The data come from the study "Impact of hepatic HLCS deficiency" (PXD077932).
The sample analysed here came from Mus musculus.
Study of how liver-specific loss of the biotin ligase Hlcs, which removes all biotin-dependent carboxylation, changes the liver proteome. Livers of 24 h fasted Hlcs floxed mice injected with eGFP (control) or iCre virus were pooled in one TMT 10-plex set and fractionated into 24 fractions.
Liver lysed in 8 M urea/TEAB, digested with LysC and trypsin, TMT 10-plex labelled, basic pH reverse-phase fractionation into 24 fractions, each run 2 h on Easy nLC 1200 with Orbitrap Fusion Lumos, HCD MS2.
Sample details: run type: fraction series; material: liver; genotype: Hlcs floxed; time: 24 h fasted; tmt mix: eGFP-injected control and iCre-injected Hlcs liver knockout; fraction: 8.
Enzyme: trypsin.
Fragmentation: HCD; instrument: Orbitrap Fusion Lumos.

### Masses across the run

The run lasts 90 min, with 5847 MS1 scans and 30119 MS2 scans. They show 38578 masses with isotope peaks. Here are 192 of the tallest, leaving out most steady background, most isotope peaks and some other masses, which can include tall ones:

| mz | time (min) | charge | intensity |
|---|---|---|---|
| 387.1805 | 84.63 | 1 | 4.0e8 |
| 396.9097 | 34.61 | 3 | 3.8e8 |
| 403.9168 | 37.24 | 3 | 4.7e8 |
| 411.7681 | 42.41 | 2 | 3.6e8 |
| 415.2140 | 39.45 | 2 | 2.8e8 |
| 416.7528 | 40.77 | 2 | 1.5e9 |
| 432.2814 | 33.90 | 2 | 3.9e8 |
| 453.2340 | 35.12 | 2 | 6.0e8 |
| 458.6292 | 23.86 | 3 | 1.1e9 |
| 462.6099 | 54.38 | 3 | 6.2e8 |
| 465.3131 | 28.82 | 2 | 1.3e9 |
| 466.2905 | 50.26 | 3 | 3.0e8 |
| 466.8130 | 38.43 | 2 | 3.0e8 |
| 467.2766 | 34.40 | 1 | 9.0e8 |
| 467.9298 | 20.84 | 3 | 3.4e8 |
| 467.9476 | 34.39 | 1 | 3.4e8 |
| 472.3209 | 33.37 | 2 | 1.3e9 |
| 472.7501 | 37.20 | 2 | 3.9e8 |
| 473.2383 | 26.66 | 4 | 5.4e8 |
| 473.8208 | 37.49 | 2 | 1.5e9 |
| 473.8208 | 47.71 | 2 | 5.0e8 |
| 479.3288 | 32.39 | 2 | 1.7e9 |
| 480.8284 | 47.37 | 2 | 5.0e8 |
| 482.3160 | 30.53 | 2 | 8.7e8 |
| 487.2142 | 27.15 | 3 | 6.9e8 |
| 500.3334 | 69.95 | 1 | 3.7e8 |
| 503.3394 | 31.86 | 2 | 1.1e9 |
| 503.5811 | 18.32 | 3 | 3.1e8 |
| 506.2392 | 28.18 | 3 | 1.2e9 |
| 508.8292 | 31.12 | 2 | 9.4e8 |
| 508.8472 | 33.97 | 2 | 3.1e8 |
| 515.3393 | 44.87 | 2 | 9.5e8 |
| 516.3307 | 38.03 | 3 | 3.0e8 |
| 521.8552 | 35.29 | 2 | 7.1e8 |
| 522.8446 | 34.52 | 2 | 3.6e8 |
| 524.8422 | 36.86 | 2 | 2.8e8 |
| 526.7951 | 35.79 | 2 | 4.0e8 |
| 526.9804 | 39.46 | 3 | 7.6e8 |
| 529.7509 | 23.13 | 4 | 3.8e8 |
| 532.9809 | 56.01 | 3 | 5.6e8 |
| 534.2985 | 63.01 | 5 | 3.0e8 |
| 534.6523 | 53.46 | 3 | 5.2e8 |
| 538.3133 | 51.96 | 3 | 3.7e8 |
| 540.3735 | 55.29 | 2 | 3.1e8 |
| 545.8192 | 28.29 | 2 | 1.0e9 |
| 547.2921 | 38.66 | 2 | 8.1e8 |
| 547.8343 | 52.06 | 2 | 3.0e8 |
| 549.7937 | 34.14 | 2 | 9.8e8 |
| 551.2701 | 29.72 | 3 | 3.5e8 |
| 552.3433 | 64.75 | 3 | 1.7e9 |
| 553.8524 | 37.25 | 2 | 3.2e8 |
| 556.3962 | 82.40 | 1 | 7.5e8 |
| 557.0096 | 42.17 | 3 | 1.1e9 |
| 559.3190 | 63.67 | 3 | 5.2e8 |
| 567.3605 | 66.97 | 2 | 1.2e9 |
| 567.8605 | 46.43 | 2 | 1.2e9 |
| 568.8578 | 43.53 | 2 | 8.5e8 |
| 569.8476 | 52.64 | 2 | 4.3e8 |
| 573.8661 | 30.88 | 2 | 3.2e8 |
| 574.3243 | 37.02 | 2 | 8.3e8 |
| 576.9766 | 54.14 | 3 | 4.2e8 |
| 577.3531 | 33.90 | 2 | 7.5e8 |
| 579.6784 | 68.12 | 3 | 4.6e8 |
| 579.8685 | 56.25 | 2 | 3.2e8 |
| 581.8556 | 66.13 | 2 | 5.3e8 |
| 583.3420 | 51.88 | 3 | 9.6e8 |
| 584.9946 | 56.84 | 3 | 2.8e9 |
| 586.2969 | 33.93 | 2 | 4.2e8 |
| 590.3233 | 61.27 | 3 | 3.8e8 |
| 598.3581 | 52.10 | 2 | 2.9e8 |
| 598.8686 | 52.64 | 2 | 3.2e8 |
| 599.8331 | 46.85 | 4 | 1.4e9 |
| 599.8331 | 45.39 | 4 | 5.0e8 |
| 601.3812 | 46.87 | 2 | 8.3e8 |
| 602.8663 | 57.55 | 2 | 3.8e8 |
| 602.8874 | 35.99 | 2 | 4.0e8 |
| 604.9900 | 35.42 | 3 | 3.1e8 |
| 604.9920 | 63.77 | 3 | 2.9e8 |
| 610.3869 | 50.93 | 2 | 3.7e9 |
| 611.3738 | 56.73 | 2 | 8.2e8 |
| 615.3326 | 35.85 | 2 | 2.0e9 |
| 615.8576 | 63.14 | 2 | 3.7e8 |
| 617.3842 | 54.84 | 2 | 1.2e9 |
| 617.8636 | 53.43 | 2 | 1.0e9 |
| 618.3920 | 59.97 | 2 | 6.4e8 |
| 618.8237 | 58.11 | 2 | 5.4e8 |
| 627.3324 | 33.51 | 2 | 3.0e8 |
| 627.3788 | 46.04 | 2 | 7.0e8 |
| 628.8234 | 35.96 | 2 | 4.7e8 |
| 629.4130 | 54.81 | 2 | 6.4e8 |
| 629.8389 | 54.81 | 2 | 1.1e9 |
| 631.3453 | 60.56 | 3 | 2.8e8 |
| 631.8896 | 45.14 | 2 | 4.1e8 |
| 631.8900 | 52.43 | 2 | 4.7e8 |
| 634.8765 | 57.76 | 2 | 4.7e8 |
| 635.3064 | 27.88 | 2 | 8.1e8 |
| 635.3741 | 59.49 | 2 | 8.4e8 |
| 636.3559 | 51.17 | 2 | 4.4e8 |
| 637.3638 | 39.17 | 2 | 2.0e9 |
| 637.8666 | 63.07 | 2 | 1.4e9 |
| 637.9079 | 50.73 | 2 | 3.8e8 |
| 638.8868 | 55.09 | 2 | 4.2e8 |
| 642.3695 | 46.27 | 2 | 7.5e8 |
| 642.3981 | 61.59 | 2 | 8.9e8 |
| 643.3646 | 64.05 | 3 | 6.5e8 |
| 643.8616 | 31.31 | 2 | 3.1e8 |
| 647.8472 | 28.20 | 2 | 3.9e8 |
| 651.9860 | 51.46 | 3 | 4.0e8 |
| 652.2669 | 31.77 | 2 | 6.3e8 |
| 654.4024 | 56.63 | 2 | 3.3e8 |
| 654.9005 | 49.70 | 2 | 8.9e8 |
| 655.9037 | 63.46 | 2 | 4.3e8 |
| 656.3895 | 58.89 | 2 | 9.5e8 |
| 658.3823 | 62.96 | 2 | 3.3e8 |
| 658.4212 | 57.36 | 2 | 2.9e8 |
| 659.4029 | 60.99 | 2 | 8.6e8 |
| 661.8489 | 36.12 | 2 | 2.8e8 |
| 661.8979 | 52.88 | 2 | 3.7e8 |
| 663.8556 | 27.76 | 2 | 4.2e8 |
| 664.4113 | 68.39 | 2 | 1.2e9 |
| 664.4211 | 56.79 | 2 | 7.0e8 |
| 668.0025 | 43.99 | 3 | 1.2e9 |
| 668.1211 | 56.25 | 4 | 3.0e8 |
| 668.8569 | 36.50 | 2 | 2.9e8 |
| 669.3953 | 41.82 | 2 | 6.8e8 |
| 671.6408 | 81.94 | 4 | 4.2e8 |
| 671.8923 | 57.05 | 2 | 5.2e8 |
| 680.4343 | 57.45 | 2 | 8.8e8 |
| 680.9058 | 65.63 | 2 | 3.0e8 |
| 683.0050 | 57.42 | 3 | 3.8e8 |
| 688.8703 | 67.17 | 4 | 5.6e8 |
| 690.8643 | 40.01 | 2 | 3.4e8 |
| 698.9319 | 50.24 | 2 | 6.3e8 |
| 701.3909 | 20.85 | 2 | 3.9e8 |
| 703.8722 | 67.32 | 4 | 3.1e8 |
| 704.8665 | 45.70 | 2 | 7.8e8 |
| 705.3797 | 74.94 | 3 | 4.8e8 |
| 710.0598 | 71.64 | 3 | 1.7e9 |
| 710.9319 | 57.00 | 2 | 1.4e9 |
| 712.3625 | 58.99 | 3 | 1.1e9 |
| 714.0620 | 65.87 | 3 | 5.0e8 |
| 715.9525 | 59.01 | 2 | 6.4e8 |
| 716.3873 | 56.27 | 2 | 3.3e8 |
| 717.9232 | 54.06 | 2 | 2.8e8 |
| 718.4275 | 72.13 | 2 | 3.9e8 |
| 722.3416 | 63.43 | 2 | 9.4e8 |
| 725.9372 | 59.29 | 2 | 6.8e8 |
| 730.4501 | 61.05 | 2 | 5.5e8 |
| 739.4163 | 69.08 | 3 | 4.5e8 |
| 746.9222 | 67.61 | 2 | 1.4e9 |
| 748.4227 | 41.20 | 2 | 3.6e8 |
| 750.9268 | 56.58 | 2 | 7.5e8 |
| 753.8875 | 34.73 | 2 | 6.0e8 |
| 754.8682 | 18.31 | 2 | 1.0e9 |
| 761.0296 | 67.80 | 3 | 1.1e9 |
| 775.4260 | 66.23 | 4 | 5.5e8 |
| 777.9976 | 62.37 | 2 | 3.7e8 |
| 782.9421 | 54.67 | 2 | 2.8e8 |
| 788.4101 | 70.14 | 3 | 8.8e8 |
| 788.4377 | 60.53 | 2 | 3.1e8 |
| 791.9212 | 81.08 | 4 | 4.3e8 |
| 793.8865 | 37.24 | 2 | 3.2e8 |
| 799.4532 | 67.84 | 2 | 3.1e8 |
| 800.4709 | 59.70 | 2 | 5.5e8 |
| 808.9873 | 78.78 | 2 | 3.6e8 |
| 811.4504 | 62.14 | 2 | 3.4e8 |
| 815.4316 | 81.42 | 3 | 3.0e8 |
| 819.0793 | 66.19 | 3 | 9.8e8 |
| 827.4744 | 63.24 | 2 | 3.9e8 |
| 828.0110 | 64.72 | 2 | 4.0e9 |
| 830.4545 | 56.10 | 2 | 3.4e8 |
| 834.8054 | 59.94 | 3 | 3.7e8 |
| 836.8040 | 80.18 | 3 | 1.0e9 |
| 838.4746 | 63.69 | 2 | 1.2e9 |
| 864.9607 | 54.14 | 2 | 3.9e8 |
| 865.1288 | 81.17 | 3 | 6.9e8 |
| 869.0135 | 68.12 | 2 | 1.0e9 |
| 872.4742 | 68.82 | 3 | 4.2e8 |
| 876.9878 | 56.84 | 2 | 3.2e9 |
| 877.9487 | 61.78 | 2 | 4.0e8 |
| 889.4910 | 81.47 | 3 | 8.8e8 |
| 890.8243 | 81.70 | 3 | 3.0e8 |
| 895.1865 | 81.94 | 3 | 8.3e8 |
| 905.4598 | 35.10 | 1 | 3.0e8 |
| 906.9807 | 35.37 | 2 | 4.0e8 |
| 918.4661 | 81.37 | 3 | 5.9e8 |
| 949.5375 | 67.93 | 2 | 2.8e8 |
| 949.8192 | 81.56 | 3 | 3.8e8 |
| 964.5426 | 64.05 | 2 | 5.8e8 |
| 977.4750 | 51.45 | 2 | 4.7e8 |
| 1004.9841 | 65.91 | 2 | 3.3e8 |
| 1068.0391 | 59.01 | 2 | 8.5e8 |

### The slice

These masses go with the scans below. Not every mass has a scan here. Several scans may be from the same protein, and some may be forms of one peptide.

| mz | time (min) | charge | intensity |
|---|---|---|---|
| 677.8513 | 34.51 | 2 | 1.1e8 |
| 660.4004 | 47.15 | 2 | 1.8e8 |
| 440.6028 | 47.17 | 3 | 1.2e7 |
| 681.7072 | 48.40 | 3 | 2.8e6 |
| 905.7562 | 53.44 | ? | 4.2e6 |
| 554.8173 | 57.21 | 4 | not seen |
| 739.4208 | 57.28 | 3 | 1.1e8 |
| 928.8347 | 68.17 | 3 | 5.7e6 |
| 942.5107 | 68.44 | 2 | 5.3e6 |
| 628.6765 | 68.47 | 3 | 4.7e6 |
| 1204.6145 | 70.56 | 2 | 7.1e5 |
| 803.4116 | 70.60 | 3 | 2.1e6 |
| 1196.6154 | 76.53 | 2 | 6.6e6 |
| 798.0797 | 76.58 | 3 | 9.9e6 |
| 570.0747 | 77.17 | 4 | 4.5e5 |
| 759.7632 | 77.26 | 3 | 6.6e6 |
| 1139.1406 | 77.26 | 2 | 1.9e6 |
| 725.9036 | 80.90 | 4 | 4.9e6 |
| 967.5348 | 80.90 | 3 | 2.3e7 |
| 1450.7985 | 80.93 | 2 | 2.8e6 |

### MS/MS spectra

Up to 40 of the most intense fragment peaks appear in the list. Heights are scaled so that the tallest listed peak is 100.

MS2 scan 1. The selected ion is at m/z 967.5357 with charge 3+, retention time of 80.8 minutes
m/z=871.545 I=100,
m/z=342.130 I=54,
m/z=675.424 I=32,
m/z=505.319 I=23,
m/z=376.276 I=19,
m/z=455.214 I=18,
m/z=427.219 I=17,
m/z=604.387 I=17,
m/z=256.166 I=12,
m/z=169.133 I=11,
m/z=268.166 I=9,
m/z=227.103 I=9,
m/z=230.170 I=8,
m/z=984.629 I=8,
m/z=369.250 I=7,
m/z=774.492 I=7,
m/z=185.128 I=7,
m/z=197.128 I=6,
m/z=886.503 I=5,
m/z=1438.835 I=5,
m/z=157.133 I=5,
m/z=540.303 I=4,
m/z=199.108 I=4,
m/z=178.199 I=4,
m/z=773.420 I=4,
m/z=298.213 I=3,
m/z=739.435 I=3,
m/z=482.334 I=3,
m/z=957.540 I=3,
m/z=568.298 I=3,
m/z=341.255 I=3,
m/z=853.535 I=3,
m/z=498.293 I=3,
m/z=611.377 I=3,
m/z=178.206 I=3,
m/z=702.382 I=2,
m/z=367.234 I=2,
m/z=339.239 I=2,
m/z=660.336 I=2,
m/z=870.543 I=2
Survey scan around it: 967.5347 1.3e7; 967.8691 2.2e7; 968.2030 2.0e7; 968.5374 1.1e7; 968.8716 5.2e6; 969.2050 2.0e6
Peak annotations: y1 +K[TMT6plex] (376.276); y2 +E (505.319); y3 +V (604.387); y4 +A (675.424); y5 +V (774.492); y6 +P (871.545); y7 +I (984.629); y11 (1438.835); b2 +AI (185.128); b3 +A (256.166); b4 +L (369.250); b5 +L (482.334); b6 +E (611.377); b7 +Q (739.435); b8 +F (886.503); b9 +A (957.540); y6-H2O (853.535); a2 (157.133); a4 (341.255); int PV-CO (169.133); int PV (197.128); int PE-CO (199.108); int PE (227.103); int GIP (268.166); int IAL (298.213); int PED (342.130); int PVAV (367.234); int IPED (455.214); int PEDII (568.298); whole tag (230.170)
Candidates:
1. AIALLEQFASM[Oxidation]TGIPEDIIPVAVEK[TMT6plex] (confidence 0.99)
Protein: Carboxylesterase 1F (Ces1f, Q91WU0)

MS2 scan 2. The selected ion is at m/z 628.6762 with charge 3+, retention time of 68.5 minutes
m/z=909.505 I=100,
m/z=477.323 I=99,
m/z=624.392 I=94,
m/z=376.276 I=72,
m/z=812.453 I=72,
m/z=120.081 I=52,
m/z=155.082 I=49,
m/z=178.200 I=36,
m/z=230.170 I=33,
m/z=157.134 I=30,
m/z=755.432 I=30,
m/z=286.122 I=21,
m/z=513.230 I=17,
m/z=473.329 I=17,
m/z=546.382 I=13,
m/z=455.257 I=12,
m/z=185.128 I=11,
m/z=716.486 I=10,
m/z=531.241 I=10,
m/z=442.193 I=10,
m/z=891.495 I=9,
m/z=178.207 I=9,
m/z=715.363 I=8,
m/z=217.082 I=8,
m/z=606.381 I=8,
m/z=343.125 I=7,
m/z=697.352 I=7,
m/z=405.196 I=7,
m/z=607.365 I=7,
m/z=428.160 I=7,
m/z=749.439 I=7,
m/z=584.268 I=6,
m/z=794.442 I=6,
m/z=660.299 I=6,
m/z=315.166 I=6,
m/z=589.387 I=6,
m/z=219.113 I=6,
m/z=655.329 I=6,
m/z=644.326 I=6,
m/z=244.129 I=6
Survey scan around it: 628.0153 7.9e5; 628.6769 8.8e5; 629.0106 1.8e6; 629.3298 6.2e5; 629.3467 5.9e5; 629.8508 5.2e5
Peak annotations: y1 +K[TMT6plex] (376.276); y2 +T (477.323); y3 +F (624.392); y4 +M (755.432); y5 +G (812.453); y6 +P (909.505); y6++ (455.257); b2 +AI (185.128); b7 (644.326); b8 +A (715.363); y3-H2O (606.381); y3-NH3 (607.365); y5-H2O (794.442); y6-H2O (891.495); b8-H2O (697.352); a2 (157.134); int PG (155.082); int SE (217.082); int AF (219.113); int SGV (244.129); int PGM (286.122); int SGVA (315.166); Imm-F (120.081); whole tag (230.170)
Candidates:
1. AISESGVAFIPGMFTK[TMT6plex] (confidence 0.99)
Protein: Carboxylesterase 1F (Ces1f, Q91WU0)

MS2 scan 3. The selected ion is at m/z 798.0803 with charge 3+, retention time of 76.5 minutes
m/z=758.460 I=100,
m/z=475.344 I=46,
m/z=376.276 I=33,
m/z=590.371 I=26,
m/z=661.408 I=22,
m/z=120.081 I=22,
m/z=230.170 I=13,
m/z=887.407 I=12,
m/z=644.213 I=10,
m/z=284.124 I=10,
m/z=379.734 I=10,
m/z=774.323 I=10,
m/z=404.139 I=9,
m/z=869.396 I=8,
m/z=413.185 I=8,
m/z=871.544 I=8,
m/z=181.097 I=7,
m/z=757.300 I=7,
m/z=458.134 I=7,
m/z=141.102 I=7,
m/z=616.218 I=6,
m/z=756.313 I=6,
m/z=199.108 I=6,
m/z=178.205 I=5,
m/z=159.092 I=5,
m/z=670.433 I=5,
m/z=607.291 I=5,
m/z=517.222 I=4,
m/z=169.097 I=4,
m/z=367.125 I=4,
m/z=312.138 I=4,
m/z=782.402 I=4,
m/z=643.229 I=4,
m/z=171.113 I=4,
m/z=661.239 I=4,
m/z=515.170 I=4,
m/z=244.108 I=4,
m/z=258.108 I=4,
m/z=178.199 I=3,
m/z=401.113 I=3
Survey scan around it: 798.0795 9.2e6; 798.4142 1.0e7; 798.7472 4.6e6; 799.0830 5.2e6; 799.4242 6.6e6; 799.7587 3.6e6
Peak annotations: y1 +K[TMT6plex] (376.276); y2 +V (475.344); y3 +D (590.371); y4 +A (661.408); y5 +P (758.460); y5++ (379.734); y6 +L (871.544); b2 +QE (258.108); b5 +C[Carbamidomethyl]GW (661.239); b6 +L (774.323); b7 +L (887.407); b3-NH3 (401.113); b4-NH3 (458.134); b5-H2O (643.229); b5-NH3 (644.213); b6-H2O (756.313); b6-NH3 (757.300); b7-H2O (869.396); int PA-CO (141.102); int PA (169.097); int PT-CO (171.113); int PT-H2O (181.097); int PT (199.108); int GW (244.108); int PAD (284.124); int C[Carbamidomethyl]GW (404.139); int C[Carbamidomethyl]GWL (517.222); Imm-F (120.081); Imm-W (159.092); whole tag (230.170)
Candidates:
1. QEC[Carbamidomethyl]GWLLPTMTGFLPADVK[TMT6plex] (confidence 0.99)
Protein: Carboxylesterase 1F (Ces1f, Q91WU0)

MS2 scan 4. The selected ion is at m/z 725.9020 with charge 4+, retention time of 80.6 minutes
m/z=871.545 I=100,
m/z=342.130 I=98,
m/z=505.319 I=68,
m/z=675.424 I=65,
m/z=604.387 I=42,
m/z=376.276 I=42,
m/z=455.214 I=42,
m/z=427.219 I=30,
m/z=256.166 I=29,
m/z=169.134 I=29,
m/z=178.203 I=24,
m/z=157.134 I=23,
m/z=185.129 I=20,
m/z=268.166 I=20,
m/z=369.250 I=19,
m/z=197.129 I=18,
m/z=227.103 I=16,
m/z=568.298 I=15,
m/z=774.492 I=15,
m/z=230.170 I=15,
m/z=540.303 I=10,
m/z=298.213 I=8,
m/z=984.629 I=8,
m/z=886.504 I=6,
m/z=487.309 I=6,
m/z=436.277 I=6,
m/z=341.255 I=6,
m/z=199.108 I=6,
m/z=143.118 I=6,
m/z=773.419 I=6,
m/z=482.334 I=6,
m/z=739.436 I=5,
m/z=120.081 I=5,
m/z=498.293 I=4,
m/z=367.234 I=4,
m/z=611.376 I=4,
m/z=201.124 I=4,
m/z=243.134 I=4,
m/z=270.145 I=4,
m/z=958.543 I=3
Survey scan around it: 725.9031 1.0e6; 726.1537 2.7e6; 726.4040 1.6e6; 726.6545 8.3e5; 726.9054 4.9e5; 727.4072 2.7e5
Same neutral mass as scan 1, at another charge and at about the same time. Shared peaks include that scan's b8, y1, y2, y3, y4, y5, y6 and y7.
Peak annotations: y1 +K[TMT6plex] (376.276); y2 +E (505.319); y3 +V (604.387); y4 +A (675.424); y5 +V (774.492); y6 +P (871.545); y6++ (436.277); y7 +I (984.629); b2 +AI (185.129); b3 +A (256.166); b4 +L (369.250); b5 +L (482.334); b6 +E (611.376); b7 +Q (739.436); b8 +F (886.504); y2-H2O (487.309); a2 (157.134); a4 (341.255); int PV-CO (169.134); int PV (197.129); int PE-CO (199.108); int PE (227.103); int LE (243.134); int GIP (268.166); int IAL (298.213); int PED (342.130); int PVAV (367.234); int IPED (455.214); int PEDII (568.298); Imm-F (120.081); whole tag (230.170)
Candidates:
1. AIALLEQFASM[Oxidation]TGIPEDIIPVAVEK[TMT6plex] (confidence 0.95)
Protein: Carboxylesterase 1F (Ces1f, Q91WU0)

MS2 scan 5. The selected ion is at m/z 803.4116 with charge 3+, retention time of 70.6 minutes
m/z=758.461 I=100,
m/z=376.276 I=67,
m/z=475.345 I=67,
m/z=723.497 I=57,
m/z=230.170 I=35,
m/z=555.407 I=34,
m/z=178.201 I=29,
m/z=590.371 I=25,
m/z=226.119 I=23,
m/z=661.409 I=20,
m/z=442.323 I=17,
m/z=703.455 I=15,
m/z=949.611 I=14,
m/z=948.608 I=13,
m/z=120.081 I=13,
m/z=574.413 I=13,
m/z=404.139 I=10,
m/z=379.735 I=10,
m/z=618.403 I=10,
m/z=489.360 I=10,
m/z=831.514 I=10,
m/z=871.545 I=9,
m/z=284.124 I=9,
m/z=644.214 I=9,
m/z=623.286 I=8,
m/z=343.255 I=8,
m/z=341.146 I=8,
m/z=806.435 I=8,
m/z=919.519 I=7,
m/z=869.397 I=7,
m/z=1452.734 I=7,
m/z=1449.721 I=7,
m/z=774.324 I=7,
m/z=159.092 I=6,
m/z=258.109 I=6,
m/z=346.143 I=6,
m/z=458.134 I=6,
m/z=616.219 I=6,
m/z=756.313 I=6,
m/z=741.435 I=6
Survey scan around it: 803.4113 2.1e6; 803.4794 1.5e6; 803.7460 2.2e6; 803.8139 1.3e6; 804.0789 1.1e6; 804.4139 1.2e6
Against scan 3, the neutral mass is about 15.99 Da heavier. The peaks in common include scan 3's b6, y1, y2, y3, y4, y5, y5++ and y6.
Peak annotations: y1 +K[TMT6plex] (376.276); y2 +V (475.345); y3 +D (590.371); y4 +A (661.409); y5 +P (758.461); y5++ (379.735); y6 +L (871.545); b2 +QE (258.109); b6 (774.324); y5-NH3 (741.435); b4-NH3 (458.134); b5-NH3 (644.214); b6-H2O (756.313); b7-H2O (869.397); int PAD (284.124); int PTM[Oxidation] (346.143); int C[Carbamidomethyl]GW (404.139); Imm-F (120.081); Imm-W (159.092); whole tag (230.170)
Candidates:
1. QEC[Carbamidomethyl]GWLLPTM[Oxidation]TGFLPADVK[TMT6plex] (confidence 0.85)
Protein: Carboxylesterase 1F (Ces1f, Q91WU0)

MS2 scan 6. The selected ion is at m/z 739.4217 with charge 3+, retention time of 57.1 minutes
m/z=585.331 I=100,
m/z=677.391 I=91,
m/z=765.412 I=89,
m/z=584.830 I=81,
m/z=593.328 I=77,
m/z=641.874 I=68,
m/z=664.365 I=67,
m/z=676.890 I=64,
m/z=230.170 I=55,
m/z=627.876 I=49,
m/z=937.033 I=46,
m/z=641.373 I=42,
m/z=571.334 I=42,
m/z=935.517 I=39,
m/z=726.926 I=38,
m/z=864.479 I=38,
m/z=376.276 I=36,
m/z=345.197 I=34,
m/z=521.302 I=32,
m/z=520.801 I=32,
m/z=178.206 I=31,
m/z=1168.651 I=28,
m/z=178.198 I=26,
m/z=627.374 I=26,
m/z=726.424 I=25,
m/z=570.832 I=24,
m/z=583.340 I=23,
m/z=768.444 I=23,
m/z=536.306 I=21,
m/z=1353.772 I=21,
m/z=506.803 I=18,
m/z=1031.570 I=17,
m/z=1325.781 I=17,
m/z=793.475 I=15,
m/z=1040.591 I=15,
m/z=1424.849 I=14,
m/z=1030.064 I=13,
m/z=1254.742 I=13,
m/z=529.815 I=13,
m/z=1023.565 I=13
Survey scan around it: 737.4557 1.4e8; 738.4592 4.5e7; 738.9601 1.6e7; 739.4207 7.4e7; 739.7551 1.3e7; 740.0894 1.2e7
Peak annotations: y1 +K[TMT6plex] (376.276); y2 +C[Carbamidomethyl] (536.306); y3 +G (593.328); y4 +A (664.365); y5 +T (765.412); y6 +V (864.479); y7 +A (935.517); b1 +[TMT6plex]-D (345.197); b7 (1040.591); b7++ (520.801); b8 +Q (1168.651); b8++ (584.830); b9++ +I (641.373); b10++ +A (676.890); b11++ +V (726.424); y8-NH3 (1031.570); b3-NH3 (583.340); b5-NH3 (793.475); b7-NH3 (1023.565); whole tag (230.170); b7++ isotope (521.302); b8++ isotope (585.331); b10++ isotope (677.391); b11++ isotope (726.926)
Candidates:
1. [TMT6plex]-DVRPITEQIAVTAGC[Carbamidomethyl]K[TMT6plex] (confidence 0.99)
Protein: Carboxylesterase 1F (Ces1f, Q91WU0)

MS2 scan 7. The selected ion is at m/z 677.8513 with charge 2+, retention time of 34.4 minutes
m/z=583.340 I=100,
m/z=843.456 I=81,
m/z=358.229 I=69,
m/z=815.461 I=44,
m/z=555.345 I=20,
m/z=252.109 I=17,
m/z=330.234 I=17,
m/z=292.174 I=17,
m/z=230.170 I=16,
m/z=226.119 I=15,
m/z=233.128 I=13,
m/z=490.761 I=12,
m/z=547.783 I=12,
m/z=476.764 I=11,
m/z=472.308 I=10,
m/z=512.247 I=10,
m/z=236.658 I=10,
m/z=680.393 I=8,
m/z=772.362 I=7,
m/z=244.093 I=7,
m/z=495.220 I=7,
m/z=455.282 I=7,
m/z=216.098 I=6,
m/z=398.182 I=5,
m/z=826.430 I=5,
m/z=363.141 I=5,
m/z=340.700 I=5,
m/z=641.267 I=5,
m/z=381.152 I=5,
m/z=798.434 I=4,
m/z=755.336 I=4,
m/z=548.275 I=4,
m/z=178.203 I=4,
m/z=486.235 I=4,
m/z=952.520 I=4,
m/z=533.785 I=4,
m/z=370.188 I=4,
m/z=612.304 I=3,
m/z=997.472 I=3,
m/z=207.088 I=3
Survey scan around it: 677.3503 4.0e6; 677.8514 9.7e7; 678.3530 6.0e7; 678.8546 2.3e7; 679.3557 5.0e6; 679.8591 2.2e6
Peak annotations: y4 (512.247); y6 +PY (772.362); y8 +PQ (997.472); b1 +[TMT6plex]-Q (358.229); b2 +P (455.282); b3 +Q (583.340); b4 +P (680.393); b5 +Y (843.456); b6++ +H (490.761); b7++ +N (547.783); b8++ +E (612.304); y4-NH3 (495.220); y6-NH3 (755.336); b5-NH3 (826.430); a1 (330.234); a3 (555.345); a5 (815.461); int NE-CO (216.098); int PQ (226.119); int NE (244.093); int HN (252.109); int HNE-H2O (363.141); int HNE (381.152); int PYH (398.182); int PQPY (486.235); int PYHNE (641.267); whole tag (230.170)
Candidates:
1. [TMT6plex]-QPQPYHNEL (confidence 0.99)
Protein: Carboxylesterase 1F (Ces1f, Q91WU0)

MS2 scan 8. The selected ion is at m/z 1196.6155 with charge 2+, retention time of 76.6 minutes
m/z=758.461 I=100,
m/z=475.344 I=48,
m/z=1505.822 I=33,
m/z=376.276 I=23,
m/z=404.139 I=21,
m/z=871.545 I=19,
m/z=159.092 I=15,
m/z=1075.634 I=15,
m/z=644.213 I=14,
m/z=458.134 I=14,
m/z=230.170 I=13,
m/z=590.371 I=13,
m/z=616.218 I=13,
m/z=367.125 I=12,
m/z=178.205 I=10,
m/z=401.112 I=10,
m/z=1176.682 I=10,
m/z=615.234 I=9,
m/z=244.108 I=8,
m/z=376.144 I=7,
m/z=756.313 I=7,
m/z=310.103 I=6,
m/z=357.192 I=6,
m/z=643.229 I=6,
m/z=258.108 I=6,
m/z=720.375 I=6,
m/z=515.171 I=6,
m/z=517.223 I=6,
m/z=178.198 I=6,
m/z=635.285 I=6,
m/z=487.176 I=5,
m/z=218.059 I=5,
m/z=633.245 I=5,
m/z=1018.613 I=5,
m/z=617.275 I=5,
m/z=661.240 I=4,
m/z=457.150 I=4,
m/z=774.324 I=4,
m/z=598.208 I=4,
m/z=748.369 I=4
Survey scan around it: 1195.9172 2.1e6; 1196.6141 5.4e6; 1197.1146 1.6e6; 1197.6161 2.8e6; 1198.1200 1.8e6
The same neutral mass as scan 3, in a different charge state and at about the same time. Recurring here: that scan's b2, b5, b6, y1, y2, y3, y5 and y6.
Peak annotations: y1 +K[TMT6plex] (376.276); y2 +V (475.344); y3 +D (590.371); y5 +PA (758.461); y6 +L (871.545); y7 +F (1018.613); y8 +G (1075.634); y9 +T (1176.682); y12 +PTM (1505.822); b2 +QE (258.108); b5 +C[Carbamidomethyl]GW (661.240); b6 +L (774.324); b3-NH3 (401.112); b4-H2O (457.150); b4-NH3 (458.134); b5-H2O (643.229); b5-NH3 (644.213); b6-H2O (756.313); a5 (633.245); int C[Carbamidomethyl]G (218.059); int GW (244.108); int GWL (357.192); int C[Carbamidomethyl]GW (404.139); int C[Carbamidomethyl]GWL (517.223); int PTMTGF (635.285); Imm-W (159.092); whole tag (230.170)
Candidates:
1. QEC[Carbamidomethyl]GWLLPTMTGFLPADVK[TMT6plex] (confidence 0.99)
Protein: Carboxylesterase 1F (Ces1f, Q91WU0)

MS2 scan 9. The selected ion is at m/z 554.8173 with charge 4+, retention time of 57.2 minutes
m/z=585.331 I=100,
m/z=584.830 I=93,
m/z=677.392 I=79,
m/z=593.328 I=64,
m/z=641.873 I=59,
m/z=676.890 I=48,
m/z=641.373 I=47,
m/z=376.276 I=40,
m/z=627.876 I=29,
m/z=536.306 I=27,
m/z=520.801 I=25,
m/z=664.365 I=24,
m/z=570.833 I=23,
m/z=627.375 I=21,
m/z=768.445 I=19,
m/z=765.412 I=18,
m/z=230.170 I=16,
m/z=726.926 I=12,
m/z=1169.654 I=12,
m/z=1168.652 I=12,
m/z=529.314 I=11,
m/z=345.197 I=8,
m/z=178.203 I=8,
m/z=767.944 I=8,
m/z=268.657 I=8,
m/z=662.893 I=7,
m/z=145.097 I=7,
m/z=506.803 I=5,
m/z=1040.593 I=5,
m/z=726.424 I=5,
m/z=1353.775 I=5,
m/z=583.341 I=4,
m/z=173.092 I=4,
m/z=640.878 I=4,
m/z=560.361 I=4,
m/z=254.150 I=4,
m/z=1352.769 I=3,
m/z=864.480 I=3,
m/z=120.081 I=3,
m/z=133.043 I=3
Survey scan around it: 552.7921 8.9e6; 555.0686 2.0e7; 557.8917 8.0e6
Same neutral mass as scan 6, in a different charge state and at about the same time. Recurring here: that scan's b10++, b11++, y1, y2, y3, y4, y5 and y6.
Peak annotations: y1 +K[TMT6plex] (376.276); y2 +C[Carbamidomethyl] (536.306); y2++ (268.657); y3 +G (593.328); y4 +A (664.365); y5 +T (765.412); y6 +V (864.480); b1 +[TMT6plex]-D (345.197); b7 (1040.593); b7++ (520.801); b8 +Q (1168.652); b8++ (584.830); b9++ +I (641.373); b10 +A (1352.769); b10++ (676.890); b11++ +V (726.424); b3-NH3 (583.341); b12-H2O++ (767.944); int TA-CO (145.097); int TA (173.092); Imm-C(cam) (133.043); whole tag (230.170); b8++ isotope (585.331); b9++ isotope (641.873); b10++ isotope (677.392); b8 isotope (1169.654); b10 isotope (1353.775)
Candidates:
1. [TMT6plex]-DVRPITEQIAVTAGC[Carbamidomethyl]K[TMT6plex] (confidence 0.99)
Protein: Carboxylesterase 1F (Ces1f, Q91WU0)

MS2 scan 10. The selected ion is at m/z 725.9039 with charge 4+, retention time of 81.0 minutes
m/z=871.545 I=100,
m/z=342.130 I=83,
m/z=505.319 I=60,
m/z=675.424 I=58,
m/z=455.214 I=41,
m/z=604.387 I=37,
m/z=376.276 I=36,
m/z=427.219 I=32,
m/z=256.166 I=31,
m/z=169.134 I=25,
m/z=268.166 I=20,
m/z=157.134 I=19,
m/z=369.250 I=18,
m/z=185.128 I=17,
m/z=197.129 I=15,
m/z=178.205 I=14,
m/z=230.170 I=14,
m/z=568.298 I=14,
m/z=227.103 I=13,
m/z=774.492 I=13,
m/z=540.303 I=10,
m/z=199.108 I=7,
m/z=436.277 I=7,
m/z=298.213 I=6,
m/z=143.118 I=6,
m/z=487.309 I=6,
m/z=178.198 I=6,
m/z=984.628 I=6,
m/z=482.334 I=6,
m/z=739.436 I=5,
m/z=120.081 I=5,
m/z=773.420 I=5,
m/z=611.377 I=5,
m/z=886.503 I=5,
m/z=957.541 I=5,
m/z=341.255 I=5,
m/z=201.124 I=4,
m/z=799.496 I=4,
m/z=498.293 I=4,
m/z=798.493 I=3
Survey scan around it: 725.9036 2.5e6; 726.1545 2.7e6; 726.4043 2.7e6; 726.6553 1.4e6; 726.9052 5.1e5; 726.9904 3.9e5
Same neutral mass as scan 1, at another charge and at about the same time. The peaks in common include scan 1's b9, y1, y2, y3, y4, y5, y6 and y7.
Peak annotations: y1 +K[TMT6plex] (376.276); y2 +E (505.319); y3 +V (604.387); y4 +A (675.424); y5 +V (774.492); y6 +P (871.545); y6++ (436.277); y7 +I (984.628); b2 +AI (185.128); b3 +A (256.166); b4 +L (369.250); b5 +L (482.334); b6 +E (611.377); b7 +Q (739.436); b8 +F (886.503); b9 +A (957.541); y2-H2O (487.309); a2 (157.134); a4 (341.255); int PV-CO (169.134); int PV (197.129); int PE-CO (199.108); int PE (227.103); int GIP (268.166); int IAL (298.213); int PED (342.130); int IPED (455.214); int PEDII (568.298); Imm-F (120.081); whole tag (230.170)
Candidates:
1. AIALLEQFASM[Oxidation]TGIPEDIIPVAVEK[TMT6plex] (confidence 0.95)
Protein: Carboxylesterase 1F (Ces1f, Q91WU0)

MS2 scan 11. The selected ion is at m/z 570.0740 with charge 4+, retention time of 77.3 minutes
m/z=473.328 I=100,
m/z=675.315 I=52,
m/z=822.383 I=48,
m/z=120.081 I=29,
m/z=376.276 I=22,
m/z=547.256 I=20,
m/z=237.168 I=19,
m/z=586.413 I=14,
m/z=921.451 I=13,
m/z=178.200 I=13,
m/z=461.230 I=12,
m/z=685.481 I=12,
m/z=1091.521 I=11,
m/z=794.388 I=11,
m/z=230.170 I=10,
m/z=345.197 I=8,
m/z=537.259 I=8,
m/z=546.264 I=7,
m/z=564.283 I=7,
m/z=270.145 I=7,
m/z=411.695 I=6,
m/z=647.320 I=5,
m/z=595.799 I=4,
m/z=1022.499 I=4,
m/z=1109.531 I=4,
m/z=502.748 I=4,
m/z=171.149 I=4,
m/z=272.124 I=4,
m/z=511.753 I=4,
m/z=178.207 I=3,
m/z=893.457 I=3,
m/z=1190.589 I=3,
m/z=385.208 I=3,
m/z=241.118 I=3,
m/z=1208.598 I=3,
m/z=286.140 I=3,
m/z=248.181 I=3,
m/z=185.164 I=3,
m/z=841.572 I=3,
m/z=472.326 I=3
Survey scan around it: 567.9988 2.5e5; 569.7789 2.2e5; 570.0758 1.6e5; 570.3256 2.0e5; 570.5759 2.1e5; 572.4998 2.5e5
Peak annotations: y1 +K[TMT6plex] (376.276); y2 +P (473.328); y2++ (237.168); y3 +L (586.413); y4 +V (685.481); y6 +GV (841.572); b1 +[TMT6plex]-N[Deamidated] (345.197); b3 +SD (547.256); b4 +Q (675.315); b5 +F (822.383); b6 +V (921.451); b7 +T (1022.499); b8 +S (1109.531); b9 +V (1208.598); b8-H2O (1091.521); b9-H2O (1190.589); a4 (647.320); a5 (794.388); a6 (893.457); int DGV (272.124); int LDG (286.140); int VLDG (385.208); Imm-F (120.081); whole tag (230.170)
Candidates:
1. [TMT6plex]-N[Deamidated]SDQFVTSVLDGVVLPK[TMT6plex] (confidence 0.99)
Protein: Carboxylesterase 1F (Ces1f, Q91WU0)

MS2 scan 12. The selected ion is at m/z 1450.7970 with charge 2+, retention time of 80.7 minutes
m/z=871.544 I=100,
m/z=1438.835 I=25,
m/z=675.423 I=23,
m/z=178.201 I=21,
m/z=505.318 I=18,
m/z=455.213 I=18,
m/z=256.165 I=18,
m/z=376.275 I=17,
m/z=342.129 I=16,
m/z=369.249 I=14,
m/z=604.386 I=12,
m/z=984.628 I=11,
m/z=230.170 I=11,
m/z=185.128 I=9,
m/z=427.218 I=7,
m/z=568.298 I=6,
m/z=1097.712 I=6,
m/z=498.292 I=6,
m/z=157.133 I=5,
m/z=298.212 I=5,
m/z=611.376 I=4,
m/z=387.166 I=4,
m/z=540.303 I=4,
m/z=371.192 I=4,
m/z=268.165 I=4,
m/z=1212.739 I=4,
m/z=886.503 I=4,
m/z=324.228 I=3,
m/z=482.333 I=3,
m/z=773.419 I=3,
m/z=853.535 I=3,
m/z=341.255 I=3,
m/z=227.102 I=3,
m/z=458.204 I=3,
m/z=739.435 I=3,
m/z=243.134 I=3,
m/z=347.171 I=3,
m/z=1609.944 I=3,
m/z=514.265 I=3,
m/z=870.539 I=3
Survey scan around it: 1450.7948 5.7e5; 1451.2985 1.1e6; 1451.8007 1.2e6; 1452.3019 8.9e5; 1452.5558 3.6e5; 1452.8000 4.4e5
The same neutral mass as scan 4, in a different charge state and at about the same time. Recurring here: that scan's b7, b8, y1, y2, y3, y4, y6 and y7.
Peak annotations: y1 +K[TMT6plex] (376.275); y2 +E (505.318); y3 +V (604.386); y4 +A (675.423); y6 +PV (871.544); y7 +I (984.628); y8 +I (1097.712); y9 +D (1212.739); y11 +PE (1438.835); b2 +AI (185.128); b3 +A (256.165); b4 +L (369.249); b5 +L (482.333); b6 +E (611.376); b7 +Q (739.435); b8 +F (886.503); y6-H2O (853.535); a2 (157.133); a4 (341.255); int PE (227.102); int LE (243.134); int GIP (268.165); int IAL (298.212); int IIP (324.228); int PED (342.129); int QFA (347.171); int LEQ (371.192); int IPED (455.213); int PEDII (568.298); whole tag (230.170)
Candidates:
1. AIALLEQFASM[Oxidation]TGIPEDIIPVAVEK[TMT6plex] (confidence 0.99)
Protein: Carboxylesterase 1F (Ces1f, Q91WU0)

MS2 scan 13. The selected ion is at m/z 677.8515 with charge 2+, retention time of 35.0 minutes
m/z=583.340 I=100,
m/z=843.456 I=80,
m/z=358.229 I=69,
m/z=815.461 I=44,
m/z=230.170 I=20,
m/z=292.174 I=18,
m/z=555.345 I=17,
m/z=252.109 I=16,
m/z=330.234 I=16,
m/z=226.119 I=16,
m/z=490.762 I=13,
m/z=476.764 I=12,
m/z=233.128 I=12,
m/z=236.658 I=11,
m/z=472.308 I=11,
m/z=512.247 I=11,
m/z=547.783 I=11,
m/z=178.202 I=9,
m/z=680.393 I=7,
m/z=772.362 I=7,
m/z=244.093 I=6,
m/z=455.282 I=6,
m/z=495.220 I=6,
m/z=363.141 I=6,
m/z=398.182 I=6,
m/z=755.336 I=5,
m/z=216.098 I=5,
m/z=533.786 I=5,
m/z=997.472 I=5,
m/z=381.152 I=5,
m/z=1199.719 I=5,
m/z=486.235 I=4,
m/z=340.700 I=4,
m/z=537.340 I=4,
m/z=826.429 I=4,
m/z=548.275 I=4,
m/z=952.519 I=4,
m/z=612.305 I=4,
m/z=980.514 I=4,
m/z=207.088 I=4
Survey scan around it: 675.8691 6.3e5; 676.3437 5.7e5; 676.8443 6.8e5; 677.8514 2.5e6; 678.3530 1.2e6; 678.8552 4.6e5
Same precursor as scan 7. Recurring here: scan 7's b4, b5, b6++, b7++, b8++, y4, y6 and y8.
Peak annotations: y4 (512.247); y6 +PY (772.362); y8 +PQ (997.472); b1 +[TMT6plex]-Q (358.229); b2 +P (455.282); b3 +Q (583.340); b4 +P (680.393); b5 +Y (843.456); b6 +H (980.514); b6++ (490.762); b7++ +N (547.783); b8++ +E (612.305); y4-NH3 (495.220); y6-NH3 (755.336); b5-NH3 (826.429); a1 (330.234); a3 (555.345); a5 (815.461); a6 (952.519); int NE-CO (216.098); int PQ (226.119); int NE (244.093); int HN (252.109); int HNE-H2O (363.141); int HNE (381.152); int PYH (398.182); int PQPY (486.235); whole tag (230.170)
Candidates:
1. [TMT6plex]-QPQPYHNEL (confidence 0.99)
Protein: Carboxylesterase 1F (Ces1f, Q91WU0)

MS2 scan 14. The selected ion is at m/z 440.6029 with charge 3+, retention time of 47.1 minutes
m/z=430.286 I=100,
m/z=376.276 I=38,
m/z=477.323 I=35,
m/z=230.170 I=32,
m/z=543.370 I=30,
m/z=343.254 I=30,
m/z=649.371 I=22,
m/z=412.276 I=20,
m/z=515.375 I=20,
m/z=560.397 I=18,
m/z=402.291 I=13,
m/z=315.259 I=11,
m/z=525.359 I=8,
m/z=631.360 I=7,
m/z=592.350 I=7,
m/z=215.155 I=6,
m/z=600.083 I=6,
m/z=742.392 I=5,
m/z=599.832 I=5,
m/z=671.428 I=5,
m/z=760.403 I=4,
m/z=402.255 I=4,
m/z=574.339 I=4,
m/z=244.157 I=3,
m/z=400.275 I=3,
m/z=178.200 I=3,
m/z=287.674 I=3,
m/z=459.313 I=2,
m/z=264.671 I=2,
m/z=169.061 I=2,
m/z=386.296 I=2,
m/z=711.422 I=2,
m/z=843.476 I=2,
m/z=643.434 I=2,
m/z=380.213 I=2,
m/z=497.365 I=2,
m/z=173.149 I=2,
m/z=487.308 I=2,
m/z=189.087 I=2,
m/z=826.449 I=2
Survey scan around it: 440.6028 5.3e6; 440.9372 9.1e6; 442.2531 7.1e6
Peak annotations: y1 +K[TMT6plex] (376.276); y2 +T (477.323); y3 +D (592.350); y4 +G (649.371); b1 +[TMT6plex]-L (343.254); b2 +S (430.286); b3 +L (543.370); b4 +Q (671.428); b6 +GD (843.476); y2-H2O (459.313); y3-H2O (574.339); y3-H2O++ (287.674); y4-H2O (631.360); y5-NH3 (760.403); y5-H2O++ (380.213); b2-H2O (412.276); b3-H2O (525.359); b5-NH3 (711.422); b6-NH3 (826.449); a1 (315.259); a2 (402.291); a3 (515.375); a4 (643.434); whole tag (230.170)
Candidates:
1. [TMT6plex]-LSLQGDTK[TMT6plex] (confidence 0.99)
Protein: Carboxylesterase 1F (Ces1f, Q91WU0)

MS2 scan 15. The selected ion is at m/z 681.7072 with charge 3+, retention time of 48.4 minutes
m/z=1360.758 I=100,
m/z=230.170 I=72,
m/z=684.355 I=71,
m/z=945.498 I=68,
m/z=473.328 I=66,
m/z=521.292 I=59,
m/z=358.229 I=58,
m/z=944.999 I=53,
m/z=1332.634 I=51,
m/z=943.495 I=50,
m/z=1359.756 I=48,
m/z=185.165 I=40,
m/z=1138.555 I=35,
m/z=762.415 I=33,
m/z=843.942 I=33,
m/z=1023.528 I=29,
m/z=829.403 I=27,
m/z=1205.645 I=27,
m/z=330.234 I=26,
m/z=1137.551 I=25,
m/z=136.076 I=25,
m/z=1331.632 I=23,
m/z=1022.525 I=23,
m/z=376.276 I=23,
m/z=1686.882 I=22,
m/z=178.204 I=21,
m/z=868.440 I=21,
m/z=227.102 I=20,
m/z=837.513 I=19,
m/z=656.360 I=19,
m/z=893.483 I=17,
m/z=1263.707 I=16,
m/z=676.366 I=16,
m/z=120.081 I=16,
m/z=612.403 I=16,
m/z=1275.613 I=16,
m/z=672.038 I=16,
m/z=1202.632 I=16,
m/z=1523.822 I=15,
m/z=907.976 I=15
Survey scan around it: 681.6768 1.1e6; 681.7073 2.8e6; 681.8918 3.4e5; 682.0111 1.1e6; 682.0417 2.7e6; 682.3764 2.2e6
Peak annotations: y1 +K[TMT6plex] (376.276); y2 +P (473.328); y10 (1359.756); b1 +[TMT6plex]-Q (358.229); b2 +Y (521.292); b3 +Y (684.355); b5 +PS (868.440); y3-NH3 (612.403); y5-NH3 (837.513); a1 (330.234); a3 (656.360); Imm-F (120.081); Imm-Y (136.076); whole tag (230.170)
Candidates:
1. [TMT6plex]-QYYPSFSSPQRPK[TMT6plex] (confidence 0.99)
Protein: Carboxylesterase 1F (Ces1f, Q91WU0)

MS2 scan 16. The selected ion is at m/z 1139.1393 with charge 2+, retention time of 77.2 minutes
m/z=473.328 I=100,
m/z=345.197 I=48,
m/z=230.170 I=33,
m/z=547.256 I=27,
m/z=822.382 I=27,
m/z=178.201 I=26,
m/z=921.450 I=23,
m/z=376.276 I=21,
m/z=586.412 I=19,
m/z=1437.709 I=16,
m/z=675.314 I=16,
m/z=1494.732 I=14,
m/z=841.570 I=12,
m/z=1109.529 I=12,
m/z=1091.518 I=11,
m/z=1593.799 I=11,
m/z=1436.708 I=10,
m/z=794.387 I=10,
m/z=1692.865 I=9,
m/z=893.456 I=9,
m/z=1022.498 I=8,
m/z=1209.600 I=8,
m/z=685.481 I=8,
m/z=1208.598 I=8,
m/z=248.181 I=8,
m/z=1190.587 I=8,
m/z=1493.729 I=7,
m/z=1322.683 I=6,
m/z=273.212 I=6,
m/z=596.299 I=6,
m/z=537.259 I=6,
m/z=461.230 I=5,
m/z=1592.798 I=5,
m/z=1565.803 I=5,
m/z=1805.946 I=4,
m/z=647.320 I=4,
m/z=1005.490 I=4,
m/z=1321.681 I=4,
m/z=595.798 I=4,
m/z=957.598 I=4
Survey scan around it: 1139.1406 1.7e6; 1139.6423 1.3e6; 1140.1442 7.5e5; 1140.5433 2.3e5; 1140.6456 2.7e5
Same neutral mass as scan 11, in a different charge state and at about the same time. The peaks in common include scan 11's b7, b8, b9, y1, y2, y3, y4 and y6.
Peak annotations: y1 +K[TMT6plex] (376.276); y2 +P (473.328); y3 +L (586.412); y4 +V (685.481); y6 +GV (841.570); b1 +[TMT6plex]-N[Deamidated] (345.197); b3 +SD (547.256); b4 +Q (675.314); b5 +F (822.382); b6 +V (921.450); b7 +T (1022.498); b8 +S (1109.529); b9 +V (1208.598); b10 +L (1321.681); b11 +D (1436.708); b12 +G (1493.729); b13 +V (1592.798); b8-H2O (1091.518); b9-H2O (1190.587); a4 (647.320); a5 (794.387); a6 (893.456); whole tag (230.170); b9 isotope (1209.600); b11 isotope (1437.709)
Candidates:
1. [TMT6plex]-N[Deamidated]SDQFVTSVLDGVVLPK[TMT6plex] (confidence 0.99)
Protein: Carboxylesterase 1F (Ces1f, Q91WU0)

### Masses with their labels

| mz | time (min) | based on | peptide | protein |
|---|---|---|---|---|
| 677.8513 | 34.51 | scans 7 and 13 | [TMT6plex]-QPQPYHNEL | Ces1f |
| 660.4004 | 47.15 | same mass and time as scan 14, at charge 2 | [TMT6plex]-LSLQGDTK[TMT6plex] | Ces1f |
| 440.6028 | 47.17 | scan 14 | [TMT6plex]-LSLQGDTK[TMT6plex] | Ces1f |
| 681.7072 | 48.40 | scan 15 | [TMT6plex]-QYYPSFSSPQRPK[TMT6plex] | Ces1f |
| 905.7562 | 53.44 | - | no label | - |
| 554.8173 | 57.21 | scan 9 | [TMT6plex]-DVRPITEQIAVTAGC[Carbamidomethyl]K[TMT6plex] | Ces1f |
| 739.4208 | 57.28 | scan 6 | [TMT6plex]-DVRPITEQIAVTAGC[Carbamidomethyl]K[TMT6plex] | Ces1f |
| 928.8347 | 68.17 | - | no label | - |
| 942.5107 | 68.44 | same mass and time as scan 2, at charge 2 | AISESGVAFIPGMFTK[TMT6plex] | Ces1f |
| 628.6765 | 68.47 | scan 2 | AISESGVAFIPGMFTK[TMT6plex] | Ces1f |
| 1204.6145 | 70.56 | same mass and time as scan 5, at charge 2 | QEC[Carbamidomethyl]GWLLPTM[Oxidation]TGFLPADVK[TMT6plex] | Ces1f |
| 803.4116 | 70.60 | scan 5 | QEC[Carbamidomethyl]GWLLPTM[Oxidation]TGFLPADVK[TMT6plex] | Ces1f |
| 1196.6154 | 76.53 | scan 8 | QEC[Carbamidomethyl]GWLLPTMTGFLPADVK[TMT6plex] | Ces1f |
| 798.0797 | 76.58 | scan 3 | QEC[Carbamidomethyl]GWLLPTMTGFLPADVK[TMT6plex] | Ces1f |
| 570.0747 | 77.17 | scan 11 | [TMT6plex]-N[Deamidated]SDQFVTSVLDGVVLPK[TMT6plex] | Ces1f |
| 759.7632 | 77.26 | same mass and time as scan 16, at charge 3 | [TMT6plex]-N[Deamidated]SDQFVTSVLDGVVLPK[TMT6plex] | Ces1f |
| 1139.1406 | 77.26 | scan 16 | [TMT6plex]-N[Deamidated]SDQFVTSVLDGVVLPK[TMT6plex] | Ces1f |
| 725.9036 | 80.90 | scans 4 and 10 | AIALLEQFASM[Oxidation]TGIPEDIIPVAVEK[TMT6plex] | Ces1f |
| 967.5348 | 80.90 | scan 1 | AIALLEQFASM[Oxidation]TGIPEDIIPVAVEK[TMT6plex] | Ces1f |
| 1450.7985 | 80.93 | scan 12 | AIALLEQFASM[Oxidation]TGIPEDIIPVAVEK[TMT6plex] | Ces1f |

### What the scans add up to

- Scans 1, 2, 3, 4, 5, 6, 7, 8, 9, 10, 11, 12, 13, 14, 15 and 16: 8 peptides of Carboxylesterase 1F (Ces1f, Q91WU0). These scans cover residues 243-274, 305-329, 352-370, 376-400, 448-460 and 553-561 of its 561 residues.